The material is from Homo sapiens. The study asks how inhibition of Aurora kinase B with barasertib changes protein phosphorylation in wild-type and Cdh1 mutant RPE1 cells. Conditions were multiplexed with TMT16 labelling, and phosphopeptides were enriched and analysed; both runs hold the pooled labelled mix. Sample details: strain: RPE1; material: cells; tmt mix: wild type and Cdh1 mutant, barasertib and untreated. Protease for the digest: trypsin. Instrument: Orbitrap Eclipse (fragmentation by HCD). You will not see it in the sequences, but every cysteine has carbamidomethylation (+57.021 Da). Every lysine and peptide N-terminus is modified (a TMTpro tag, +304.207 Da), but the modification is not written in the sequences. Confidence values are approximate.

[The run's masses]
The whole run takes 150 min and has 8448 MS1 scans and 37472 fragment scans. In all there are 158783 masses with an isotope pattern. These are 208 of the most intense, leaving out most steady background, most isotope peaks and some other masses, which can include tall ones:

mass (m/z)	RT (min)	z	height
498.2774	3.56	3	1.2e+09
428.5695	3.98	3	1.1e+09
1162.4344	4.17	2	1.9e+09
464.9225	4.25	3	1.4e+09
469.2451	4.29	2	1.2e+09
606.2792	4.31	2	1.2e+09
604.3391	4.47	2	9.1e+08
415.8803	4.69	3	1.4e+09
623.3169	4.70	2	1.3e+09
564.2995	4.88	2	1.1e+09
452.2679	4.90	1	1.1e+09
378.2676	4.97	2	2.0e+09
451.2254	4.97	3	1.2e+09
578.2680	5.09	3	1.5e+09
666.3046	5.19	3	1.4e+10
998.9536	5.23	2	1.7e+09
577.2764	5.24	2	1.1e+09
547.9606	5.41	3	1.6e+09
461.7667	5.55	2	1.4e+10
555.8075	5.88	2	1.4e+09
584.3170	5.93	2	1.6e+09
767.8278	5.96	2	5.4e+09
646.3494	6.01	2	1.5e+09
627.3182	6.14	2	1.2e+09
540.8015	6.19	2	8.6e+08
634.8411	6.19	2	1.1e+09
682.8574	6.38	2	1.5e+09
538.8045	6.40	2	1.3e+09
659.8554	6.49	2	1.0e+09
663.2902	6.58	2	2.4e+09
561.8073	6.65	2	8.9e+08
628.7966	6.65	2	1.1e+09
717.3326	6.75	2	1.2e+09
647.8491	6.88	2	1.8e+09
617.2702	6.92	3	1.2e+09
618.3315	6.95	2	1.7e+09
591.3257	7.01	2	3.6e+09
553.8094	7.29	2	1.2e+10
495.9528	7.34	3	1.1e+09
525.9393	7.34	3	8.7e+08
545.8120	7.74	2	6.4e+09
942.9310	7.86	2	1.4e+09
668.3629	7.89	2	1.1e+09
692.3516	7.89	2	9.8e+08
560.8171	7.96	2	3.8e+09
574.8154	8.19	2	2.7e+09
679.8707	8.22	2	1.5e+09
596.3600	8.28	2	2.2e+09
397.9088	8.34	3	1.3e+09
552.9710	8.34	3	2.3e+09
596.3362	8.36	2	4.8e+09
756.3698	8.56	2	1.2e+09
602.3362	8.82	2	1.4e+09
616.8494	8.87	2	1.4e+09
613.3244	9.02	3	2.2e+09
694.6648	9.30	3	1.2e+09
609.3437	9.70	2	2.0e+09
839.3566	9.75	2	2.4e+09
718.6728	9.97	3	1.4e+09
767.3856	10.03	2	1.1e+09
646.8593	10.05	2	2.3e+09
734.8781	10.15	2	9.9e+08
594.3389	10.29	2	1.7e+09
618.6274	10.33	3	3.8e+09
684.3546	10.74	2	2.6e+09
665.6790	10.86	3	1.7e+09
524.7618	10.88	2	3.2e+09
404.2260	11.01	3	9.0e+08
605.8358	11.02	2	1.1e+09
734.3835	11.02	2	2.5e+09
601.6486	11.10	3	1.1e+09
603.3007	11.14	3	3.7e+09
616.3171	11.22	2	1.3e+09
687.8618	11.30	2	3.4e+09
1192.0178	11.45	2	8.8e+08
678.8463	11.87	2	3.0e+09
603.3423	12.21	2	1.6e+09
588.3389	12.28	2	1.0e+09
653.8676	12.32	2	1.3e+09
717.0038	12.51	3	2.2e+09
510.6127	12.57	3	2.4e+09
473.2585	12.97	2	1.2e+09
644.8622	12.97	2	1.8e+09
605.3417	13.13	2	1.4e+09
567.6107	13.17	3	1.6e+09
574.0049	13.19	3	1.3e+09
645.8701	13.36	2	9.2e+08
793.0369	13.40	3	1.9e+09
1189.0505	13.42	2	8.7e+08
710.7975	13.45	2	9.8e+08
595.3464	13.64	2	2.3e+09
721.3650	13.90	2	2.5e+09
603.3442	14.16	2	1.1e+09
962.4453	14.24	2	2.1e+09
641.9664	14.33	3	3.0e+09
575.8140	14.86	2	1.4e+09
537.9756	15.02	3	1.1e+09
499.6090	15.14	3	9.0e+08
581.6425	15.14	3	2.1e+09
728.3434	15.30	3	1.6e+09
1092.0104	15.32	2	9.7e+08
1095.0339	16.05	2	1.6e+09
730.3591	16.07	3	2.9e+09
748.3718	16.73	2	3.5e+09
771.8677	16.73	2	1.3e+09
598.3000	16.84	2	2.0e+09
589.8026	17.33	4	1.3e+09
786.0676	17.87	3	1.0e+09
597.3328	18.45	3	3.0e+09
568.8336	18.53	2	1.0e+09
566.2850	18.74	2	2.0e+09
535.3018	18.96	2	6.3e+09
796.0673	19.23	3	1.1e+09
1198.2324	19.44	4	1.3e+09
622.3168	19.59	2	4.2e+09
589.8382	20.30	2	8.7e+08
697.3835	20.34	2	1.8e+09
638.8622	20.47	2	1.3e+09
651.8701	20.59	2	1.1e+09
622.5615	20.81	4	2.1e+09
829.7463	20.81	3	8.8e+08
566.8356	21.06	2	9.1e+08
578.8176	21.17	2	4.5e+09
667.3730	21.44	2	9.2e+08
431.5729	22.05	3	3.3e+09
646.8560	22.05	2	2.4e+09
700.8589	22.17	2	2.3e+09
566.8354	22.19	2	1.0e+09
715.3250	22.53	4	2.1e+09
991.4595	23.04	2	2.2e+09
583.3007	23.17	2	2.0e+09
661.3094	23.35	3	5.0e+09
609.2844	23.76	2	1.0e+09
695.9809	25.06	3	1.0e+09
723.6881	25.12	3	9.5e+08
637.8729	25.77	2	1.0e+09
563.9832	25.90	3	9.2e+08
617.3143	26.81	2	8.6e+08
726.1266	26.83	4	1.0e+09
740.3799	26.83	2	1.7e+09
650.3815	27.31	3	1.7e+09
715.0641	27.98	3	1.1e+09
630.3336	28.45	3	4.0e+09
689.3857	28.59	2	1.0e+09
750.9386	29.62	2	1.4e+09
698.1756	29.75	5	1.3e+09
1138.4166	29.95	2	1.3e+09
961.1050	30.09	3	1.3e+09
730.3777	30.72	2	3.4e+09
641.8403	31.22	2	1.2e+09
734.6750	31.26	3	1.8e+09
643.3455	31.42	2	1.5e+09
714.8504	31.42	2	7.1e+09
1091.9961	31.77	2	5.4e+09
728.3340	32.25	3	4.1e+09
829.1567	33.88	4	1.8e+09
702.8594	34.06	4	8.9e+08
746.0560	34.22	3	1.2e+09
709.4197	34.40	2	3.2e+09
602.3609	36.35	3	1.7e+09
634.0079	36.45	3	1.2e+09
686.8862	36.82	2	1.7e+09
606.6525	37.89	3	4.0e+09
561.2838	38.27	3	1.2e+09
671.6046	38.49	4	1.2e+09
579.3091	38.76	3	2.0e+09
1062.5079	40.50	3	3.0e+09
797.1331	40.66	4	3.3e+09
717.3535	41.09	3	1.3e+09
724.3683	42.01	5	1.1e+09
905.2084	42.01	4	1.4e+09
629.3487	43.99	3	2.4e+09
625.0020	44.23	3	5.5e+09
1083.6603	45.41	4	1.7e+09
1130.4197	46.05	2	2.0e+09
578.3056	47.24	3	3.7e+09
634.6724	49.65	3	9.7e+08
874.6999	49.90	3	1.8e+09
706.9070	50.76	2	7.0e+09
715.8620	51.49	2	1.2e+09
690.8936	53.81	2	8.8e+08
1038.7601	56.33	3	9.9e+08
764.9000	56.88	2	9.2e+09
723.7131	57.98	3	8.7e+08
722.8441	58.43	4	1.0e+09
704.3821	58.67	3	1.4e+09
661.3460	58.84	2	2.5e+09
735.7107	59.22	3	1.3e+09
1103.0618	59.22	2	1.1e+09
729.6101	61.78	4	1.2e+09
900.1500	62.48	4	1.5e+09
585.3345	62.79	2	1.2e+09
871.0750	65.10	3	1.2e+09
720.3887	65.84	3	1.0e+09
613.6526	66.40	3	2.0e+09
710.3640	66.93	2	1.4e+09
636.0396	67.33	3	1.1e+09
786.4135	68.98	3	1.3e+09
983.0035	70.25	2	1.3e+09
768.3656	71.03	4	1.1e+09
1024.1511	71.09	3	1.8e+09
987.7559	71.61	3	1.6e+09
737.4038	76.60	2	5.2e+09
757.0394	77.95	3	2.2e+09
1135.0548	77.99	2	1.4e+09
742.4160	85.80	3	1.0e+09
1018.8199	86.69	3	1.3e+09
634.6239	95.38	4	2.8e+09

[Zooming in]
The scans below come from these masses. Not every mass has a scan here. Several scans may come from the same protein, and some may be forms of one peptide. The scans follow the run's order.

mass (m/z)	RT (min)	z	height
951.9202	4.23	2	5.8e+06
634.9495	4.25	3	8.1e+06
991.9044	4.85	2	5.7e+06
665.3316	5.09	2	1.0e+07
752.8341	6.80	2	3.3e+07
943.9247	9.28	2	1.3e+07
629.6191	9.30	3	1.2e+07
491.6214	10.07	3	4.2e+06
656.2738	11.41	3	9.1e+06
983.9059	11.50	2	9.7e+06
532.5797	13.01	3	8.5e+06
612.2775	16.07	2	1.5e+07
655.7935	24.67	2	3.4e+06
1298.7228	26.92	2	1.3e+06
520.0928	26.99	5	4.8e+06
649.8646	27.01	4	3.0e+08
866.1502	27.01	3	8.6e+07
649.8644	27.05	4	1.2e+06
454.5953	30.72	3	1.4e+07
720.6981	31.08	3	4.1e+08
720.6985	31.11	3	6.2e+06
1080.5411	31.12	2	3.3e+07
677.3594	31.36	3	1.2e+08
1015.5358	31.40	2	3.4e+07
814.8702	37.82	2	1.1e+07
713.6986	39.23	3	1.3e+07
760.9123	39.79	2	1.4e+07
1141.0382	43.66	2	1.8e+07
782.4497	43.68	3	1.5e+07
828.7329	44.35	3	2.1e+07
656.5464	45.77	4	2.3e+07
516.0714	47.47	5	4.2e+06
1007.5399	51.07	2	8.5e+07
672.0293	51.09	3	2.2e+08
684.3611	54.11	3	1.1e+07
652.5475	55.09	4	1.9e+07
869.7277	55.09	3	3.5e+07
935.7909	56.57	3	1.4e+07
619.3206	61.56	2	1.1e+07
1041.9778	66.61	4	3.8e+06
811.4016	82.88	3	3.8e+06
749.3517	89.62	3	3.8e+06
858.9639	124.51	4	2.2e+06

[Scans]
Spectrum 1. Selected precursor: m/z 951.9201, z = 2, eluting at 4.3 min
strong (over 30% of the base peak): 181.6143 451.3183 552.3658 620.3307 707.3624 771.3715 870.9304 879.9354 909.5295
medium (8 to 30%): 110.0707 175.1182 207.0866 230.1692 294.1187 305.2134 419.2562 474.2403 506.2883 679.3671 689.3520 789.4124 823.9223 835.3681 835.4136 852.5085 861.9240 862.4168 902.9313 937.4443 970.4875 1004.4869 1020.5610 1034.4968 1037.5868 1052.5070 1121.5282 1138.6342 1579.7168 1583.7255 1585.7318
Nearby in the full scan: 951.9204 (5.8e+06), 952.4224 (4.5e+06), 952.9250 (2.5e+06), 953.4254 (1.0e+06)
Possible peptides: {"NSNSPPS(ph)PSSM(ox)NQR": "90%"}
Peak annotations: y1 = 175.1182, tag ion = 305.2134, b1 = 419.2562, b2 = 506.2883, b3 = 620.3307, a4 = 679.3671, b4-H2O = 689.3520, b4 = 707.3624, y7-CH4SO = 771.3715, y7 = 835.3681, parent-H3PO4²⁺ = 902.9313, b7-H3PO4 = 970.4875

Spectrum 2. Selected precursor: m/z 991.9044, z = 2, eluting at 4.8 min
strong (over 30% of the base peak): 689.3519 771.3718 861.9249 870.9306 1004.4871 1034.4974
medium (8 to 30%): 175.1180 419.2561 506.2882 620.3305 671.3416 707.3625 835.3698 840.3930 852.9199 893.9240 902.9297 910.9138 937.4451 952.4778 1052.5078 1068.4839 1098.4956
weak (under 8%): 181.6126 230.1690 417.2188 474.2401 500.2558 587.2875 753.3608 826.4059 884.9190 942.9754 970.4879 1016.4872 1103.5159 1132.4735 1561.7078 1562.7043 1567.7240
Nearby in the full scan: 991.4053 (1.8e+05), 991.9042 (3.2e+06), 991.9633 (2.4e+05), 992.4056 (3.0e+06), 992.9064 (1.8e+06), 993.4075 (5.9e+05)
Against scan 1, the neutral mass is about 79.97 Da heavier. Recurring here: scan 1's b1, b2, b3, y1 and y7.
Possible peptides: {"NSNS(ph)PPS(ph)PSSM(ox)NQR": "75%", "NSNS(ph)PPSPS(ph)SM(ox)NQR": "5%", "NSNSPPS(ph)PS(ph)SM(ox)NQR": "5%"}
Peak annotations for the leading candidate: y1 = 175.1180, y3 = 417.2188, b1 = 419.2561, y4-CH4SO = 500.2558, b2 = 506.2882, y5-CH4SO = 587.2875, b3 = 620.3305, b4-H3PO4 = 689.3519, y7-CH4SO = 771.3718, y7 = 835.3698, y10-H3PO4 = 1098.4956, y10-CH4SO = 1132.4735

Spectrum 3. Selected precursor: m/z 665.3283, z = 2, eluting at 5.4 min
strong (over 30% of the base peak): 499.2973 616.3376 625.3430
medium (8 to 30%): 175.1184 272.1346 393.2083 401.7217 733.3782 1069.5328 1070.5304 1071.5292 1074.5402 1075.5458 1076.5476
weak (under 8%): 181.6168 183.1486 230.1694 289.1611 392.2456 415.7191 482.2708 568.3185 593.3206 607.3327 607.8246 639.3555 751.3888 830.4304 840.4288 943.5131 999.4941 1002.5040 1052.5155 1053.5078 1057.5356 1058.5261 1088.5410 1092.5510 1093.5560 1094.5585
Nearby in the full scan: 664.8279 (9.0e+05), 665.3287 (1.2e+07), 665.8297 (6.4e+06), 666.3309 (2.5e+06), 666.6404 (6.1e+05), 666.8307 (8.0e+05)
Possible peptides: {"SSNAS(ph)PINR": "99%"}
Peak annotations: y1 = 175.1184, y2-NH3 = 272.1346, y2 = 289.1611, b1 = 392.2456, y4-NH3 = 482.2708, y4 = 499.2973, y5-H3PO4 = 568.3185, b3 = 593.3206, parent-H3PO4²⁺ = 616.3376, y6-H3PO4 = 639.3555, b5-H3PO4 = 733.3782, b6-H3PO4 = 830.4304, y8-H3PO4 = 840.4288, b7-H3PO4 = 943.5131

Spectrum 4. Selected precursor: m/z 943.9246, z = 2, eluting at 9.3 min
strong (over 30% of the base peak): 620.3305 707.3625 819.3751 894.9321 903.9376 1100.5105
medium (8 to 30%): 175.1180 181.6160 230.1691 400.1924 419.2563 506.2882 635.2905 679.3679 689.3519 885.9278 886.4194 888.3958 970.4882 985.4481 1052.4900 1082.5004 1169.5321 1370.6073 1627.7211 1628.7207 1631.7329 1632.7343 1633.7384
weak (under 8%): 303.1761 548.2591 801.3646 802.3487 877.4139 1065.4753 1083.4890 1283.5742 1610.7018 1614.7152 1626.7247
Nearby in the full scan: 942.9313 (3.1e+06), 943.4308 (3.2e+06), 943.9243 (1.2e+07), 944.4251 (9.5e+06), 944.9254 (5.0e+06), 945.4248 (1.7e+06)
Relative to scan 1, this peptide measures about 15.99 Da lighter. Shared peaks include scan 1's b1, b2, b3, b4 and y1. Shifted by that mass: scan 1's y7 to 819.3751.
Possible peptides: {"NSNSPPS(ph)PSSMNQR": "99%"}
Peak annotations: y1 = 175.1180, y2 = 303.1761, y3-NH3 = 400.1924, b1 = 419.2563, b2 = 506.2882, y4 = 548.2591, b3 = 620.3305, y5 = 635.2905, a4 = 679.3679, b4-H2O = 689.3519, b4 = 707.3625, y7-H2O = 801.3646, y7-NH3 = 802.3487, y7 = 819.3751, y8-H3PO4 = 888.3958, parent-H3PO4²⁺ = 894.9321, b7-H3PO4 = 970.4882, y9-H3PO4 = 985.4481, y10-H3PO4 = 1082.5004, y11-H3PO4 = 1169.5321, y12-H3PO4 = 1283.5742, y13-H3PO4 = 1370.6073

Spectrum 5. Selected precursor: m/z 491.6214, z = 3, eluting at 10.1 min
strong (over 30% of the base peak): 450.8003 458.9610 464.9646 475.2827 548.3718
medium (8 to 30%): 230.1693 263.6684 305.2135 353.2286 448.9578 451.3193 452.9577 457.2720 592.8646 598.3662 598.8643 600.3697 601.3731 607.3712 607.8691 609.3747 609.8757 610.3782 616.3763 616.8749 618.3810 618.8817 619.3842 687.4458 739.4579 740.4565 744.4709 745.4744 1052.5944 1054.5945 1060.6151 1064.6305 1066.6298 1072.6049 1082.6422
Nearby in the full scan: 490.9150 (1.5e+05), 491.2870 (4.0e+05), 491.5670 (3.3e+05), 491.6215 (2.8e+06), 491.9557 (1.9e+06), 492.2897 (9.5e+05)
Possible peptides: {"ST(ph)PVRPK": "70%", "S(ph)TPVRPK": "25%"}
Peak annotations for the leading candidate: tag ion = 305.2135, int(PVR) = 353.2286, y5²⁺ = 450.8003, y1 = 451.3193, parent-H3PO4³⁺ = 458.9610, b2-H3PO4 = 475.2827, y2 = 548.3718, y3-NH3 = 687.4458

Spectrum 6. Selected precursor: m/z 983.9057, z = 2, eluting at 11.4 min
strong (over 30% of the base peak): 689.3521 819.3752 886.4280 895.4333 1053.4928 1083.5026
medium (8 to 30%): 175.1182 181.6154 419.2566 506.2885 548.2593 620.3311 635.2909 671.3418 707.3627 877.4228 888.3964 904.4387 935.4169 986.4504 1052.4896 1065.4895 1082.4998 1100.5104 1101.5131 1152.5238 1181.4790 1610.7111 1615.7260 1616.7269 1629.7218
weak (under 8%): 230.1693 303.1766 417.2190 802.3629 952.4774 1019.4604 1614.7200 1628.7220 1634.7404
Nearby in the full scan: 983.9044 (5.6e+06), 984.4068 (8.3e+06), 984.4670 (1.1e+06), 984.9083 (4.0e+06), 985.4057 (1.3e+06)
Compared with scan 4, this peptide measures about 79.96 Da heavier. Shared peaks include scan 4's b1, b2, b3, y1, y2, y4, y5 and y7.
Possible peptides: {"NSNS(ph)PPS(ph)PSSMNQR": "99%"}
Peak annotations: y1 = 175.1182, y2 = 303.1766, y3 = 417.2190, b1 = 419.2566, b2 = 506.2885, y4 = 548.2593, b3 = 620.3311, y5 = 635.2909, b4-H3PO4 = 689.3521, y7 = 819.3752, y8-H3PO4 = 888.3964, y10-H3PO4 = 1082.4998

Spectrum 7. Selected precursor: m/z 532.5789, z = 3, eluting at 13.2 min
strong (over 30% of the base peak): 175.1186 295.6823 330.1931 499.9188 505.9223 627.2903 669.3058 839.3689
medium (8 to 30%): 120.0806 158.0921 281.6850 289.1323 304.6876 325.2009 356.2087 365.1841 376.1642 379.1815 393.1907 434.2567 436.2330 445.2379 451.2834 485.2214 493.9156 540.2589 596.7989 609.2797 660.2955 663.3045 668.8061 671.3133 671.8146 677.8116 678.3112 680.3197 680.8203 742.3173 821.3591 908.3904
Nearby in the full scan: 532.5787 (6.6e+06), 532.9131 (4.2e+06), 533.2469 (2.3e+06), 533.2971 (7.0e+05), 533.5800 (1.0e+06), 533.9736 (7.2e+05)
Possible peptides: {"ERS(ph)PDSFSMR": "99%"}
Peak annotations: immonium F = 120.0806, y1-NH3 = 158.0921, y1 = 175.1186, y2-NH3 = 289.1323, b2²⁺ = 295.6823, b3-H3PO4²⁺ = 330.1931, y3-NH3 = 376.1642, b3²⁺ = 379.1815, y3 = 393.1907, b1 = 434.2567, b5-H3PO4²⁺ = 436.2330, b5²⁺ = 485.2214, parent-H3PO4³⁺ = 499.9188, y4 = 540.2589, b8-H3PO4²⁺ = 596.7989, y5-H2O = 609.2797, y5 = 627.2903, y6 = 742.3173, y7-H2O = 821.3591, y7 = 839.3689, y8-H3PO4 = 908.3904

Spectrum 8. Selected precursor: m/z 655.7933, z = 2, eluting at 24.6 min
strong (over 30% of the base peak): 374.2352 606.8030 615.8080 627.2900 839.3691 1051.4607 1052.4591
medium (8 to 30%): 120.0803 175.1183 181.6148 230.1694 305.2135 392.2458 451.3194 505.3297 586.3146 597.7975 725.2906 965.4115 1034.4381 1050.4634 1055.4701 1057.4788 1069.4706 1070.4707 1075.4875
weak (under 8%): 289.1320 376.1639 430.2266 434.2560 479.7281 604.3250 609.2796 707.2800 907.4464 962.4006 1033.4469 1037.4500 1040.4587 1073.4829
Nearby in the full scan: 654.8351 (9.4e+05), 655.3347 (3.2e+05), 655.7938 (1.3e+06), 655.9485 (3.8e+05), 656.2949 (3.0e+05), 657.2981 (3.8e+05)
Against scan 7, the neutral mass is about 285.14 Da lighter. Recurring here: scan 7's y1, y5 and y7.
Possible peptides: {"S(ph)PDSFSMR": "99%"}
Peak annotations: immonium F = 120.0803, y1 = 175.1183, y2-NH3 = 289.1320, tag ion = 305.2135, y3-NH3 = 376.1639, b3-H3PO4 = 586.3146, parent-H3PO4²⁺ = 606.8030, y5-H2O = 609.2796, y5 = 627.2900, y6-NH3 = 725.2906, y7 = 839.3691, b6-H3PO4 = 907.4464

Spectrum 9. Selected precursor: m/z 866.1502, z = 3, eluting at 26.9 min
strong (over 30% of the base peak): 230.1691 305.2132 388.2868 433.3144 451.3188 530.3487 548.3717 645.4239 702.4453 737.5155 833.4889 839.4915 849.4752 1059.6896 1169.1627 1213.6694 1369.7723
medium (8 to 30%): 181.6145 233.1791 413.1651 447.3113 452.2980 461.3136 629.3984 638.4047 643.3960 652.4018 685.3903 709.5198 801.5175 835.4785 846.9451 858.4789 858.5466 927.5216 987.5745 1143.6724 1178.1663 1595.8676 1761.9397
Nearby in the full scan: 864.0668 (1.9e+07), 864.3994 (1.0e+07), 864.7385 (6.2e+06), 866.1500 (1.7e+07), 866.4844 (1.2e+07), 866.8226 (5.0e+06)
Possible peptides: {"RKPS(ph)PEPEGEVGPPK": "99%"}
Peak annotations: tag ion = 305.2132, int(EPEG) = 413.1651, b2²⁺ = 447.3113, y1 = 451.3188, b1 = 461.3136, b4-H3PO4²⁺ = 530.3487, y2 = 548.3717, b6-H3PO4²⁺ = 643.3960, y3 = 645.4239, y4 = 702.4453, y5 = 801.5175, parent-H3PO4³⁺ = 833.4889, b10-H3PO4²⁺ = 849.4752, b12-H3PO4²⁺ = 927.5216, y7 = 987.5745, b4-H3PO4 = 1059.6896, y9 = 1213.6694

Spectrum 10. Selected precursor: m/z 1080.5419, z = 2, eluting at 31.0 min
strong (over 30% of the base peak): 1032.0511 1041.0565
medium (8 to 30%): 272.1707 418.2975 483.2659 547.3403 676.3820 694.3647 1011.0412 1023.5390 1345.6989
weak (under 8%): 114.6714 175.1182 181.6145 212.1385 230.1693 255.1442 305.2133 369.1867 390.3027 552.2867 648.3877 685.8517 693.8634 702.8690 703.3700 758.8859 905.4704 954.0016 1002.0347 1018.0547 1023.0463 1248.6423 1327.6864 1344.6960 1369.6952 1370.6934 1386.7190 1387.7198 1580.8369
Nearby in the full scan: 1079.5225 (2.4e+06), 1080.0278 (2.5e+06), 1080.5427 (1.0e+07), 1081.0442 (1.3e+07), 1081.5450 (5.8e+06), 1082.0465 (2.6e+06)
Possible peptides: {"LEEPPELNRQS(ph)PNPR": "99%"}
Peak annotations: y1 = 175.1182, y2-NH3 = 255.1442, y2 = 272.1707, tag ion = 305.2133, y3-NH3 = 369.1867, a1 = 390.3027, b1 = 418.2975, y4 = 483.2659, b2 = 547.3403, y5-H3PO4 = 552.2867, a3 = 648.3877, b3 = 676.3820, y12-H3PO4²⁺ = 693.8634, y12-H3PO4 = 1386.7190

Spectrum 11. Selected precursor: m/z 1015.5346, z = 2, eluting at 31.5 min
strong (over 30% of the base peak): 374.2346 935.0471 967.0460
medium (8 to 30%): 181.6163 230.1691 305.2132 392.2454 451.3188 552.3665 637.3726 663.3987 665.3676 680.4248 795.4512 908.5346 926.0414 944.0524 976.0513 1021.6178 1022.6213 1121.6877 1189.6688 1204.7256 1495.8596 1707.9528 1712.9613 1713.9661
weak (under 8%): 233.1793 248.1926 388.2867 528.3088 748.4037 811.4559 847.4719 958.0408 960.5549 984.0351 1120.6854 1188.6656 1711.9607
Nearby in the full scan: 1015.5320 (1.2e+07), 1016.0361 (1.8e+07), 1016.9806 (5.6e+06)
Possible peptides: {"S(ph)PGHM(ox)VILDQTK": "99%"}
Peak annotations: tag ion = 305.2132, y1 = 451.3188, b3-H3PO4 = 528.3088, y2 = 552.3665, y3-NH3 = 663.3987, b4-H3PO4 = 665.3676, y3 = 680.4248, y4 = 795.4512, y5 = 908.5346, y6 = 1021.6178, y6 isotope = 1022.6213, y7 = 1120.6854

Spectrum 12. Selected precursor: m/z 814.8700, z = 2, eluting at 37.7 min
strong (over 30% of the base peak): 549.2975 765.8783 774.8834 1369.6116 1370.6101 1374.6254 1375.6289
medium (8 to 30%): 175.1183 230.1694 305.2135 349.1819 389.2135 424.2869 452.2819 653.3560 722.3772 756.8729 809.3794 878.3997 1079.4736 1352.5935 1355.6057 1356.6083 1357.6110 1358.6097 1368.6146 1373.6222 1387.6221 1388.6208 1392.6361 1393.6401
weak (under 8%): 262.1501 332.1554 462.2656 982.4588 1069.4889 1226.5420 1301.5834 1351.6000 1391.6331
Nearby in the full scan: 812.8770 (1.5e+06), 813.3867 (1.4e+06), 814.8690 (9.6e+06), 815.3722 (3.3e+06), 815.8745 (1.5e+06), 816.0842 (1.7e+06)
Possible peptides: {"FSNS(ph)MESLSSR": "99%"}
Peak annotations: y1 = 175.1183, y2 = 262.1501, tag ion = 305.2135, y3-NH3 = 332.1554, y3 = 349.1819, a1 = 424.2869, b1 = 452.2819, y4 = 462.2656, y5 = 549.2975, b3 = 653.3560, b4-H3PO4 = 722.3772, parent-H3PO4²⁺ = 765.8783, y7 = 809.3794, y8-H3PO4 = 878.3997, b6-H3PO4 = 982.4588, b7-H3PO4 = 1069.4889, y10-H3PO4 = 1079.4736

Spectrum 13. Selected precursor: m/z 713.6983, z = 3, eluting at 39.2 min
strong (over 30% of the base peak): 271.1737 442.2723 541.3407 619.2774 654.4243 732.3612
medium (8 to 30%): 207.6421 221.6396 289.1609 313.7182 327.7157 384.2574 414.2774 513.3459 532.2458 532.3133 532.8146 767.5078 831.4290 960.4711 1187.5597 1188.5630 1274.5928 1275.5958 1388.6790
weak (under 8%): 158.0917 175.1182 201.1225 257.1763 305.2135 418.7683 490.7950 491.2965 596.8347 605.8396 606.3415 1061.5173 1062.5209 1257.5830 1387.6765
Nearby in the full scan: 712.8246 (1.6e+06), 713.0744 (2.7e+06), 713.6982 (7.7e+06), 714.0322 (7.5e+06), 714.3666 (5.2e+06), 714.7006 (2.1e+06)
Possible peptides: {"HVILS(ph)GSTEVISNEGGR": "70%", "HVILSGS(ph)TEVISNEGGR": "25%"}
Peak annotations for the leading candidate: y1-NH3 = 158.0917, y1 = 175.1182, int(IS) = 201.1225, b1²⁺ = 221.6396, b2²⁺ = 271.1737, y3 = 289.1609, tag ion = 305.2135, b3²⁺ = 327.7157, b4²⁺ = 384.2574, a1 = 414.2774, b5-H3PO4²⁺ = 418.7683, b1 = 442.2723, b7-H3PO4²⁺ = 490.7950, b7-H3PO4²⁺ isotope = 491.2965, a2 = 513.3459, y5 = 532.2458, b2 = 541.3407, b9-H3PO4²⁺ = 605.8396, b9-H3PO4²⁺ isotope = 606.3415, y6 = 619.2774, b3 = 654.4243, y7 = 732.3612, b4 = 767.5078, y8 = 831.4290, y9 = 960.4711, y10 = 1061.5173, y10 isotope = 1062.5209, y12-H2O = 1187.5597, y12-H2O isotope = 1188.5630, y13-H3PO4 = 1274.5928, y14-H3PO4 = 1387.6765

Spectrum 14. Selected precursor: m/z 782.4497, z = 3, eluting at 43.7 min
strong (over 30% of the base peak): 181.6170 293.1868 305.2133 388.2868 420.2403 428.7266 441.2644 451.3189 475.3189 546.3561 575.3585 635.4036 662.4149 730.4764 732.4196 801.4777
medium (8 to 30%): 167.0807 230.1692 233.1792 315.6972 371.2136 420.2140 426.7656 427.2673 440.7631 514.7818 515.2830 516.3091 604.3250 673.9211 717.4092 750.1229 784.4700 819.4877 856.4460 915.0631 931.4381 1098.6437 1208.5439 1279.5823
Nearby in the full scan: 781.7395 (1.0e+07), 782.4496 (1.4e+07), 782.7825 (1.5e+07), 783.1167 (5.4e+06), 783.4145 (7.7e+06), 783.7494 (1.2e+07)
Possible peptides: {"DPSIKPVT(ph)PSPSK": "65%", "DPSIKPVTPS(ph)PSK": "35%"}
Peak annotations for the leading candidate: tag ion = 305.2133, b1 = 420.2403, y1 = 451.3189, b5²⁺ = 575.3585, b3 = 604.3250, y3 = 635.4036, b4 = 717.4092, int(PSIK) = 730.4764, y5-H2O = 801.4777, y5 = 819.4877, y8-H3PO4 = 1098.6437

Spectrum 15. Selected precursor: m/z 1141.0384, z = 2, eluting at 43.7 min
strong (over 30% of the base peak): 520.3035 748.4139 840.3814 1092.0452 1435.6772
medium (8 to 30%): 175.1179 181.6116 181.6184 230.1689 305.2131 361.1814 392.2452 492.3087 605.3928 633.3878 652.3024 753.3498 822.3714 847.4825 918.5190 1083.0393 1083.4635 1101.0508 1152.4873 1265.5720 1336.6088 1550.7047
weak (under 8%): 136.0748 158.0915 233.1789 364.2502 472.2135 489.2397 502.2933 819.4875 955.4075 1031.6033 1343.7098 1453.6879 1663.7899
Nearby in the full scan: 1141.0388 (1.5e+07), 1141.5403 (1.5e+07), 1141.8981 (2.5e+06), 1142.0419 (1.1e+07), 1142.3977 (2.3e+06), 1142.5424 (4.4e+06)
Possible peptides: {"SQIDVALS(ph)QDSTYQGER": "99%"}
Peak annotations: immonium Y = 136.0748, y1-NH3 = 158.0915, y1 = 175.1179, tag ion = 305.2131, y3 = 361.1814, a1 = 364.2502, b1 = 392.2452, y4-NH3 = 472.2135, y4 = 489.2397, a2 = 492.3087, b2-H2O = 502.2933, b2 = 520.3035, a3 = 605.3928, b3 = 633.3878, y5 = 652.3024, b4 = 748.4139, y6 = 753.3498, a5 = 819.4875, y7-H2O = 822.3714, y7 = 840.3814, b5 = 847.4825, b6 = 918.5190, y8 = 955.4075, b7 = 1031.6033, y9 = 1083.4635, parent-H3PO4²⁺ = 1092.0452, y10-H3PO4 = 1152.4873, y11-H3PO4 = 1265.5720, y12-H3PO4 = 1336.6088, b10-H3PO4 = 1343.7098, y13-H3PO4 = 1435.6772, y14-H3PO4 = 1550.7047, y15-H3PO4 = 1663.7899

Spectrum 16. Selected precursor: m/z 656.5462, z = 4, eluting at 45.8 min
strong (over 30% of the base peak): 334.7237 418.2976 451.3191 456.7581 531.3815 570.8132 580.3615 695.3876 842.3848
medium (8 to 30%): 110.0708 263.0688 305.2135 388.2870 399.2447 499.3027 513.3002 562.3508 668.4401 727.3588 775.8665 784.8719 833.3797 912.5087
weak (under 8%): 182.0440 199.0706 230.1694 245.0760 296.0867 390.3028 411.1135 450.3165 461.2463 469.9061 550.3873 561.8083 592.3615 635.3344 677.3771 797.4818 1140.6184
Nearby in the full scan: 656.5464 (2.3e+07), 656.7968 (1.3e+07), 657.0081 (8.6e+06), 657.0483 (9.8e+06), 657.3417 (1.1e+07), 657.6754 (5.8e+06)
Possible peptides: {"LLHEDLDES(ph)DDDM(ox)DEK": "99%"}
Peak annotations: immonium H = 110.0708, int(ED) = 245.0760, int(DM(ox)) = 263.0688, tag ion = 305.2135, b3²⁺ = 334.7237, a1 = 390.3028, b4²⁺ = 399.2447, b1 = 418.2976, y1 = 451.3191, b5²⁺ = 456.7581, b6²⁺ = 513.3002, b2 = 531.3815, b7-H2O²⁺ = 561.8083, y2-H2O = 562.3508, b7²⁺ = 570.8132, y2 = 580.3615, b8²⁺ = 635.3344, b3 = 668.4401, y3-H2O = 677.3771, y3 = 695.3876, b10-H3PO4²⁺ = 727.3588, b11-H3PO4²⁺ = 784.8719, b4 = 797.4818, b12-H3PO4²⁺ = 842.3848, b5 = 912.5087, b7 = 1140.6184

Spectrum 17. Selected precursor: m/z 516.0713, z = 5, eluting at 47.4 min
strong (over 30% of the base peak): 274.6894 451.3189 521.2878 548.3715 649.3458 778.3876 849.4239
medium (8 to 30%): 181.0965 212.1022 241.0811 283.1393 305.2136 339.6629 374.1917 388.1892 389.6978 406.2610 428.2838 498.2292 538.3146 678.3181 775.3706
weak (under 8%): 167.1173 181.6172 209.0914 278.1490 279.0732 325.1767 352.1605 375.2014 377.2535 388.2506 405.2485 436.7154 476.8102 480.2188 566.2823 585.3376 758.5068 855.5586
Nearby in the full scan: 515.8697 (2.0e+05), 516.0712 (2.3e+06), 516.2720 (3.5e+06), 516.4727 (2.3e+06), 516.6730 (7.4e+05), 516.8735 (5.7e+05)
Possible peptides: {"TDQEAPNASQPT(ph)PPPLPK": "65%", "TDQEAPNAS(ph)QPTPPPLPK": "35%"}
Peak annotations for the leading candidate: int(PN) = 212.1022, y2²⁺ = 274.6894, int(PT(ph)) = 279.0732, int(APN) = 283.1393, tag ion = 305.2136, int(PPPL) = 405.2485, b1 = 406.2610, y5²⁺ = 428.2838, y1 = 451.3189, y6²⁺ = 476.8102, int(PNASQ) = 498.2292, b2 = 521.2878, y2 = 548.3715, b3 = 649.3458, y4 = 758.5068, b4 = 778.3876, b5 = 849.4239, y5 = 855.5586

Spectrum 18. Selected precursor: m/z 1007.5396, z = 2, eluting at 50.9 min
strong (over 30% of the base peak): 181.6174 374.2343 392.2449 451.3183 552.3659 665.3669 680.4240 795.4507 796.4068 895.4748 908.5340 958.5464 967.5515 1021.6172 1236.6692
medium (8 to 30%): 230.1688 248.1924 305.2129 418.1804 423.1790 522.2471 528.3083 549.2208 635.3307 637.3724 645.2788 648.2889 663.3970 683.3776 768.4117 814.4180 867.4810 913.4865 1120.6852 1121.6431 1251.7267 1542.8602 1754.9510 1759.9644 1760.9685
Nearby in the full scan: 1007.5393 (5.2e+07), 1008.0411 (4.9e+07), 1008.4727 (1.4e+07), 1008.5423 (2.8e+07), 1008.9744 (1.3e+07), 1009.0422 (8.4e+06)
Against scan 11, the neutral mass is about 15.99 Da lighter. Shared peaks include scan 11's y1, y2, y3, y4, y5, y6 and y7.
Possible peptides: {"S(ph)PGHMVILDQTK": "99%"}
Peak annotations: tag ion = 305.2129, int(PGHM) = 423.1790, y1 = 451.3183, int(PGHMV) = 522.2471, b3-H3PO4 = 528.3083, y2 = 552.3659, int(PGHMVI) = 635.3307, y3-NH3 = 663.3970, b4-H3PO4 = 665.3669, y3 = 680.4240, y4 = 795.4507, b5-H3PO4 = 796.4068, b6-H3PO4 = 895.4748, y5 = 908.5340, parent-H3PO4²⁺ = 958.5464, y6 = 1021.6172, y7 = 1120.6852, b8-H3PO4 = 1121.6431, b9-H3PO4 = 1236.6692, y8 = 1251.7267, y11 = 1542.8602

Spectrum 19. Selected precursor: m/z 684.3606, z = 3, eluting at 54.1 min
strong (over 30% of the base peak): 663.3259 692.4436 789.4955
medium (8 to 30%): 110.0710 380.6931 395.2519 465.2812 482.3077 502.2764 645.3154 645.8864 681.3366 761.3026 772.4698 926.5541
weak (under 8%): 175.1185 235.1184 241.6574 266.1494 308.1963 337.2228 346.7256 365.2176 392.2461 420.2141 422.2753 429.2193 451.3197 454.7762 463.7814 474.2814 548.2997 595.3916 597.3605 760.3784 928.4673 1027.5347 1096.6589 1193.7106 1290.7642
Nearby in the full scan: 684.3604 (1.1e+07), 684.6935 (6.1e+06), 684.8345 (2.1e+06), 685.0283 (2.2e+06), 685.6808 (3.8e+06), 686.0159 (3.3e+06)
Possible peptides: {"SS(ph)SDPPAVHPPLPPLR": "50%", "SSS(ph)DPPAVHPPLPPLR": "45%", "S(ph)SSDPPAVHPPLPPLR": "5%"}
Peak annotations for the leading candidate: immonium H = 110.0710, y1 = 175.1185, int(HP) = 235.1184, y4²⁺ = 241.6574, int(PPA) = 266.1494, int(PPL) = 308.1963, y6²⁺ = 346.7256, int(PPAV) = 365.2176, b1 = 392.2461, y7²⁺ = 395.2519, y8²⁺ = 463.7814, y4-NH3 = 465.2812, y4 = 482.3077, int(PPAVH) = 502.2764, b3-H3PO4 = 548.2997, y5 = 595.3916, y11²⁺ = 597.3605, y12²⁺ = 645.8864, b4-H3PO4 = 663.3259, y6 = 692.4436, b5-H3PO4 = 760.3784, b4 = 761.3026, y7-NH3 = 772.4698, y7 = 789.4955, y8 = 926.5541, b7-H3PO4 = 928.4673, b8-H3PO4 = 1027.5347, y10 = 1096.6589, y11 = 1193.7106, y12 = 1290.7642

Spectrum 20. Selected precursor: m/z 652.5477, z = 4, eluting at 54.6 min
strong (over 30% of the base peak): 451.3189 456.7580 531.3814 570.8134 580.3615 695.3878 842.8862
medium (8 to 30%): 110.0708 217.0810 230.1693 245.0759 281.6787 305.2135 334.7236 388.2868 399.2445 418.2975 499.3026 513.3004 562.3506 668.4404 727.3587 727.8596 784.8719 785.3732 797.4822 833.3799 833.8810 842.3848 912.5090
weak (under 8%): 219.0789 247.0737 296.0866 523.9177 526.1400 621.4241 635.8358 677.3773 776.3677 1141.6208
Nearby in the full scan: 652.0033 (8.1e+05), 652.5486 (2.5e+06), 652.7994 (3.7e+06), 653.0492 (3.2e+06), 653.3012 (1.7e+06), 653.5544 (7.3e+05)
Against scan 16, the neutral mass is about 15.99 Da lighter. Shared peaks include that scan's b4²⁺, b5, b5²⁺, b6²⁺, b7²⁺, y1, y2 and y3.
Possible peptides: {"LLHEDLDES(ph)DDDMDEK": "99%"}
Peak annotations: immonium H = 110.0708, int(ED-CO) = 217.0810, int(DM-CO) = 219.0789, int(ED) = 245.0759, int(DM) = 247.0737, y2-H2O²⁺ = 281.6787, tag ion = 305.2135, b3²⁺ = 334.7236, b4²⁺ = 399.2445, b1 = 418.2975, y1 = 451.3189, b5²⁺ = 456.7580, b6²⁺ = 513.3004, b2 = 531.3814, y2-H2O = 562.3506, b7²⁺ = 570.8134, y2 = 580.3615, b3 = 668.4404, y3-H2O = 677.3773, y3 = 695.3878, b10-H3PO4²⁺ = 727.3587, b10-H3PO4²⁺ isotope = 727.8596, b11-H3PO4²⁺ = 784.8719, b11-H3PO4²⁺ isotope = 785.3732, b4 = 797.4822, b12-H3PO4²⁺ = 842.3848, b12-H3PO4²⁺ isotope = 842.8862, b5 = 912.5090

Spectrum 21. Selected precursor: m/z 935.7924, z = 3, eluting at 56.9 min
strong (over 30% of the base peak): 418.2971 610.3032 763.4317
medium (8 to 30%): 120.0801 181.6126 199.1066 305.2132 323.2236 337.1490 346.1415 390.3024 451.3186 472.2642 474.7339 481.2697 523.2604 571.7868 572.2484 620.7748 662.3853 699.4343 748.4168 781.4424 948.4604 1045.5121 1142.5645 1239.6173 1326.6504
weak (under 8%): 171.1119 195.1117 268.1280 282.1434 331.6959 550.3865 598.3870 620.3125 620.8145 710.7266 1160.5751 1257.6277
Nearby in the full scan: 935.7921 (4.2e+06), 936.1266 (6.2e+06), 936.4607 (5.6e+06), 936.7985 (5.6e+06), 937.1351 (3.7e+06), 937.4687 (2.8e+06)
Possible peptides: {"IPM(ox)TPTSSFVSPPPPTAS(ph)PHSNR": "75%", "IPM(ox)TPTSSFVSPPPPT(ph)ASPHSNR": "10%"}
Peak annotations for the leading candidate: immonium F = 120.0801, int(TP-CO) = 171.1119, int(PP) = 195.1117, int(TP) = 199.1066, int(SPP) = 282.1434, tag ion = 305.2132, int(PM(ox)T) = 346.1415, a1 = 390.3024, b1 = 418.2971, y9-H3PO4²⁺ = 474.7339, y10-H3PO4²⁺ = 523.2604, y11-H3PO4²⁺ = 571.7868, y10²⁺ = 572.2484, b3-CH4SO = 598.3870, y5 = 610.3032, y12-H3PO4²⁺ = 620.3125, y11²⁺ = 620.7748, y12-H3PO4²⁺ isotope = 620.8145, b3 = 662.3853, b4-CH4SO = 699.4343, b4 = 763.4317, y9-H3PO4 = 948.4604, y10-H3PO4 = 1045.5121, y11-H3PO4 = 1142.5645, y12-H3PO4 = 1239.6173, y13-H3PO4 = 1326.6504

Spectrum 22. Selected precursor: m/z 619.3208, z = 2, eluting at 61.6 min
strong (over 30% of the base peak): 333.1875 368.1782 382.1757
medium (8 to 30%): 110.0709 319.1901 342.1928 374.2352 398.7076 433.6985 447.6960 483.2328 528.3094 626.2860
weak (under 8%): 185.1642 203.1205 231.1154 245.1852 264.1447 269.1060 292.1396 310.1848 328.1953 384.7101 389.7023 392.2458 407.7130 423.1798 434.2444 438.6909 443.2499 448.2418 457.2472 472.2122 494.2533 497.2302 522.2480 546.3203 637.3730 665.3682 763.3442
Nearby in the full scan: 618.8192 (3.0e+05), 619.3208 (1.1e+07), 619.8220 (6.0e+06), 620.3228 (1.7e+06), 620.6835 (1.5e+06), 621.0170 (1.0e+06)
Possible peptides: {"S(ph)PGHMVIL": "98%"}
Peak annotations: immonium H = 110.0709, int(MV-CO) = 203.1205, int(MV) = 231.1154, y2 = 245.1852, int(HM) = 269.1060, int(PGH) = 292.1396, b4-H3PO4²⁺ = 333.1875, b4²⁺ = 382.1757, b5-H3PO4²⁺ = 398.7076, int(PGHM) = 423.1798, b5-H2O²⁺ = 438.6909, b5²⁺ = 447.6960, b6-H3PO4²⁺ = 448.2418, b1 = 472.2122, b6²⁺ = 497.2302, int(PGHMV) = 522.2480, b3-H3PO4 = 528.3094, b3 = 626.2860, b4-H3PO4 = 665.3682, b4 = 763.3442

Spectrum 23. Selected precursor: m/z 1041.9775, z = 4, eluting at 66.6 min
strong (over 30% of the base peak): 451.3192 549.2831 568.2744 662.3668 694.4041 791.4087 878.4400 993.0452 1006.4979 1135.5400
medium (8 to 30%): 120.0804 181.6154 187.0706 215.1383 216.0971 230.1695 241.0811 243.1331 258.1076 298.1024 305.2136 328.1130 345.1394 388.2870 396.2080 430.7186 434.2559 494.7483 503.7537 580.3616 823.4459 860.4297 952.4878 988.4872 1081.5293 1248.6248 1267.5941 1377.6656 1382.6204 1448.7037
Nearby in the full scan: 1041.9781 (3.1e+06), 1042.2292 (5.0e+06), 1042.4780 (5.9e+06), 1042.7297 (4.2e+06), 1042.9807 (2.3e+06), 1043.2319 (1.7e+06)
Possible peptides: {"EDIESQEIEAQEGEDDTFLTAQDGEEEENEK": "99%"}
Peak annotations: immonium F = 120.0804, int(EG) = 187.0706, int(LT) = 215.1383, int(SQ) = 216.0971, int(IE) = 243.1331, int(QE) = 258.1076, tag ion = 305.2136, int(ESQ) = 345.1394, b1 = 434.2559, y1 = 451.3192, b2 = 549.2831, y2 = 580.3616, b3 = 662.3668, y3 = 694.4041, b4 = 791.4087, y4 = 823.4459, b5-H2O = 860.4297, b5 = 878.4400, y5 = 952.4878, b6-H2O = 988.4872, b6 = 1006.4979, y6 = 1081.5293, b7 = 1135.5400, b8 = 1248.6248, y8 = 1267.5941, b9 = 1377.6656, y9 = 1382.6204, b10 = 1448.7037

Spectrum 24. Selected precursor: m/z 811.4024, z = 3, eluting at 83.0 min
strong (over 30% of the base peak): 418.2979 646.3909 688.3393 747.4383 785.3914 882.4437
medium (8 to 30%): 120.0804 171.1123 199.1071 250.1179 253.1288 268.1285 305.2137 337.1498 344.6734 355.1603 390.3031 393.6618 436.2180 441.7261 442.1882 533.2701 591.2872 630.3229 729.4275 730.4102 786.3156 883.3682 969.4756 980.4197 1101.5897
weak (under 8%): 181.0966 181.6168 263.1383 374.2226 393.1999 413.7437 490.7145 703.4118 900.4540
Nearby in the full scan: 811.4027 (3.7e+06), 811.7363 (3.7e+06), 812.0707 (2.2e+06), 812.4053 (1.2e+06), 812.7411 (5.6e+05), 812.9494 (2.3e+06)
Possible peptides: {"IPMTPTSSFVSPPPPTAS(ph)PH": "75%", "IPMTPTSSFVSPPPPT(ph)ASPH": "15%"}
Peak annotations for the leading candidate: immonium F = 120.0804, int(TP-CO) = 171.1123, int(TP-H2O) = 181.0966, int(TP) = 199.1071, y2 = 253.1288, tag ion = 305.2137, y7-H3PO4²⁺ = 344.6734, a1 = 390.3031, y8-H3PO4²⁺ = 393.1999, y7²⁺ = 393.6618, b1 = 418.2979, y9-H3PO4²⁺ = 441.7261, y8²⁺ = 442.1882, y9²⁺ = 490.7145, y6-H3PO4 = 591.2872, b3 = 646.3909, y7-H3PO4 = 688.3393, b4-H2O = 729.4275, b4 = 747.4383, y8-H3PO4 = 785.3914, y7 = 786.3156, y9-H3PO4 = 882.4437, y8 = 883.3682, y10-H3PO4 = 969.4756, y9 = 980.4197, b8-H2O = 1101.5897

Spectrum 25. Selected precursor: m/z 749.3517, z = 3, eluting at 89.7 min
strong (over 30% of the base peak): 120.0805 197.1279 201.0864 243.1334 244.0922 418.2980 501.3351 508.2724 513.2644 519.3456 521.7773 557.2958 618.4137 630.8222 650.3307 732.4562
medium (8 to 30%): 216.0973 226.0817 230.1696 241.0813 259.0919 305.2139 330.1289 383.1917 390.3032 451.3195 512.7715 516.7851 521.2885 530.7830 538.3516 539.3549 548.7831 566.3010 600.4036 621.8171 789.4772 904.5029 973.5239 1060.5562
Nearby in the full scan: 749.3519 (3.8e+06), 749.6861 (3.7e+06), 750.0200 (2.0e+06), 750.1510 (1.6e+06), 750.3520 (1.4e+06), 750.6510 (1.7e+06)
Possible peptides: {"ITVNGDS(ph)SAEAEELANEI": "70%", "ITVNGDSS(ph)AEAEELANEI": "20%"}
Peak annotations for the leading candidate: int(AE) = 201.0864, int(NE-CO) = 216.0973, int(NE-H2O) = 226.0817, int(EE-H2O) = 241.0813, y2-H2O = 243.1334, int(NE) = 244.0922, int(EE) = 259.0919, tag ion = 305.2139, int(EAE) = 330.1289, a1 = 390.3032, b1 = 418.2980, b2-H2O = 501.3351, b2 = 519.3456, b3-H2O = 600.4036, b3 = 618.4137, b4 = 732.4562, b5 = 789.4772, b6 = 904.5029, b7-H3PO4 = 973.5239, b8-H3PO4 = 1060.5562

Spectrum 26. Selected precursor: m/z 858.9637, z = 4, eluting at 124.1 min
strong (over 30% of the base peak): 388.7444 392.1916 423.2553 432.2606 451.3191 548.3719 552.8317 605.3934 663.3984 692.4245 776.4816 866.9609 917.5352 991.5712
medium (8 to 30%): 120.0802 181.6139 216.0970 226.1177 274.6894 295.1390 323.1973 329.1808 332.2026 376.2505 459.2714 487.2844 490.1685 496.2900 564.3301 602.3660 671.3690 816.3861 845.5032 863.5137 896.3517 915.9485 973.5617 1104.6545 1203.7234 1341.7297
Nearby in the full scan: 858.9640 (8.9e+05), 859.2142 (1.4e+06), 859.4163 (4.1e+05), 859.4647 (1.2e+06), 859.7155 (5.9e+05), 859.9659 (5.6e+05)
Possible peptides: {"ASTVLSQIVASIQPPQS(ph)PPETPQSGPK": "95%"}
Peak annotations: int(SQ) = 216.0970, int(QP) = 226.1177, y2²⁺ = 274.6894, int(LSQ) = 329.1808, b1 = 376.2505, y1 = 451.3191, y6²⁺ = 459.2714, int(PPQS(ph)) = 490.1685, y2 = 548.3719, b3 = 564.3301, y3 = 605.3934, b4 = 663.3984, y10²⁺ = 671.3690, y4 = 692.4245, b5 = 776.4816, b6-H2O = 845.5032, b6 = 863.5137, y14-H3PO4²⁺ = 866.9609, y14²⁺ = 915.9485, y6 = 917.5352, b7-H2O = 973.5617, b7 = 991.5712, b8 = 1104.6545, b9 = 1203.7234, y10 = 1341.7297

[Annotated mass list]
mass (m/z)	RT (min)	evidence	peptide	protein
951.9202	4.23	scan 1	NSNSPPS(ph)PSSM(ox)NQR	IRF2BP2
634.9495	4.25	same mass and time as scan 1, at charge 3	NSNSPPS(ph)PSSM(ox)NQR	IRF2BP2
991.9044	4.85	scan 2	NSNS(ph)PPS(ph)PSSM(ox)NQR (site uncertain)	IRF2BP2
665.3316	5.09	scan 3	SSNAS(ph)PINR	SLTM
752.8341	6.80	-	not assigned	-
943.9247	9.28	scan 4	NSNSPPS(ph)PSSMNQR	IRF2BP2
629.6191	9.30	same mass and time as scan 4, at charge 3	NSNSPPS(ph)PSSMNQR	IRF2BP2
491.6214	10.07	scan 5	ST(ph)PVRPK (site uncertain)	PEAK1
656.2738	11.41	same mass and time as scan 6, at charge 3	NSNS(ph)PPS(ph)PSSMNQR	IRF2BP2
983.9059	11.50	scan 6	NSNS(ph)PPS(ph)PSSMNQR	IRF2BP2
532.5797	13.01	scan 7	ERS(ph)PDSFSMR	RPGR
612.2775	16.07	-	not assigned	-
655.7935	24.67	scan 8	S(ph)PDSFSMR	RPGR
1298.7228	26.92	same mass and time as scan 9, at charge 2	RKPS(ph)PEPEGEVGPPK	IRF2BP2
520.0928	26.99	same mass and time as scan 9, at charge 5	RKPS(ph)PEPEGEVGPPK	IRF2BP2
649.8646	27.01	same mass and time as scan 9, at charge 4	RKPS(ph)PEPEGEVGPPK	IRF2BP2
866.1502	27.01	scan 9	RKPS(ph)PEPEGEVGPPK	IRF2BP2
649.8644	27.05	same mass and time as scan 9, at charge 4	RKPS(ph)PEPEGEVGPPK	IRF2BP2
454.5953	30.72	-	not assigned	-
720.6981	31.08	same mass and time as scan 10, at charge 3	LEEPPELNRQS(ph)PNPR	IRF2BP2
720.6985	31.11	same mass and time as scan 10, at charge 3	LEEPPELNRQS(ph)PNPR	IRF2BP2
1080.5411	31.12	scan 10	LEEPPELNRQS(ph)PNPR	IRF2BP2
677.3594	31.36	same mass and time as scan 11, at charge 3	S(ph)PGHM(ox)VILDQTK	SLTM
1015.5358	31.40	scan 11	S(ph)PGHM(ox)VILDQTK	SLTM
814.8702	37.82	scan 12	FSNS(ph)MESLSSR	PEAK1
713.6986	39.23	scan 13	HVILS(ph)GSTEVISNEGGR (site uncertain)	PEAK1
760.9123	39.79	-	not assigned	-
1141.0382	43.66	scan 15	SQIDVALS(ph)QDSTYQGER	UPF1
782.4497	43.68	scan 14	DPSIKPVT(ph)PSPSK (site uncertain)	PEAK1
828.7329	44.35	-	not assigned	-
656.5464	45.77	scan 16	LLHEDLDES(ph)DDDM(ox)DEK	ASAP2
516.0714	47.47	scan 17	TDQEAPNASQPT(ph)PPPLPK (site uncertain)	PEAK1
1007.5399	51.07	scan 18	S(ph)PGHMVILDQTK	SLTM
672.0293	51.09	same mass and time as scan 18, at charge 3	S(ph)PGHMVILDQTK	SLTM
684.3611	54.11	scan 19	SS(ph)SDPPAVHPPLPPLR (site uncertain)	ASAP2
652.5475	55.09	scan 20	LLHEDLDES(ph)DDDMDEK	ASAP2
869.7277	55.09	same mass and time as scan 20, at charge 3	LLHEDLDES(ph)DDDMDEK	ASAP2
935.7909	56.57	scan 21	IPM(ox)TPTSSFVSPPPPTAS(ph)PHSNR (site uncertain)	IRF2BP2
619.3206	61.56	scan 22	S(ph)PGHMVIL	SLTM
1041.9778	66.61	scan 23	EDIESQEIEAQEGEDDTFLTAQDGEEEENEK	SLTM
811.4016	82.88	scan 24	IPMTPTSSFVSPPPPTAS(ph)PH (site uncertain)	IRF2BP2
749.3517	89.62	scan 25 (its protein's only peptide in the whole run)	ITVNGDS(ph)SAEAEELANEI (site uncertain)	NAA15 (rests on one peptide)
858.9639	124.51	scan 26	ASTVLSQIVASIQPPQS(ph)PPETPQSGPK	PEAK1

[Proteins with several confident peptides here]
- Scans 1, 2, 4, 6, 9, 10, 21 and 24: 5 peptides of Interferon regulatory factor 2-binding protein 2 (IRF2BP2, Q7Z5L9). These scans cover residues 165-179, 357-371, 389-411 and 454-467 of its 587 residues.
- Scans 3, 11, 18, 22 and 23: 4 peptides of SAFB-like transcription modulator (SLTM, Q9NWH9). These scans cover residues 166-196, 553-564 and 998-1006 of its 1034 residues.
- Scans 5, 12, 13, 14, 17 and 26: 6 peptides of Inactive tyrosine-protein kinase PEAK1 (PEAK1, Q9H792). These scans cover residues 208-224, 763-789, 812-818, 845-857, 1140-1157 and 1247-1257 of its 1746 residues.
- Scans 7 and 8: 2 peptides of X-linked retinitis pigmentosa GTPase regulator (RPGR, Q92834). These scans cover residues 416-425 of its 1020 residues.
- Scans 16, 19 and 20: 2 peptides of Arf-GAP with SH3 domain, ANK repeat and PH domain-containing protein 2 (ASAP2, O43150). These scans cover residues 693-708 and 820-835 of its 1006 residues.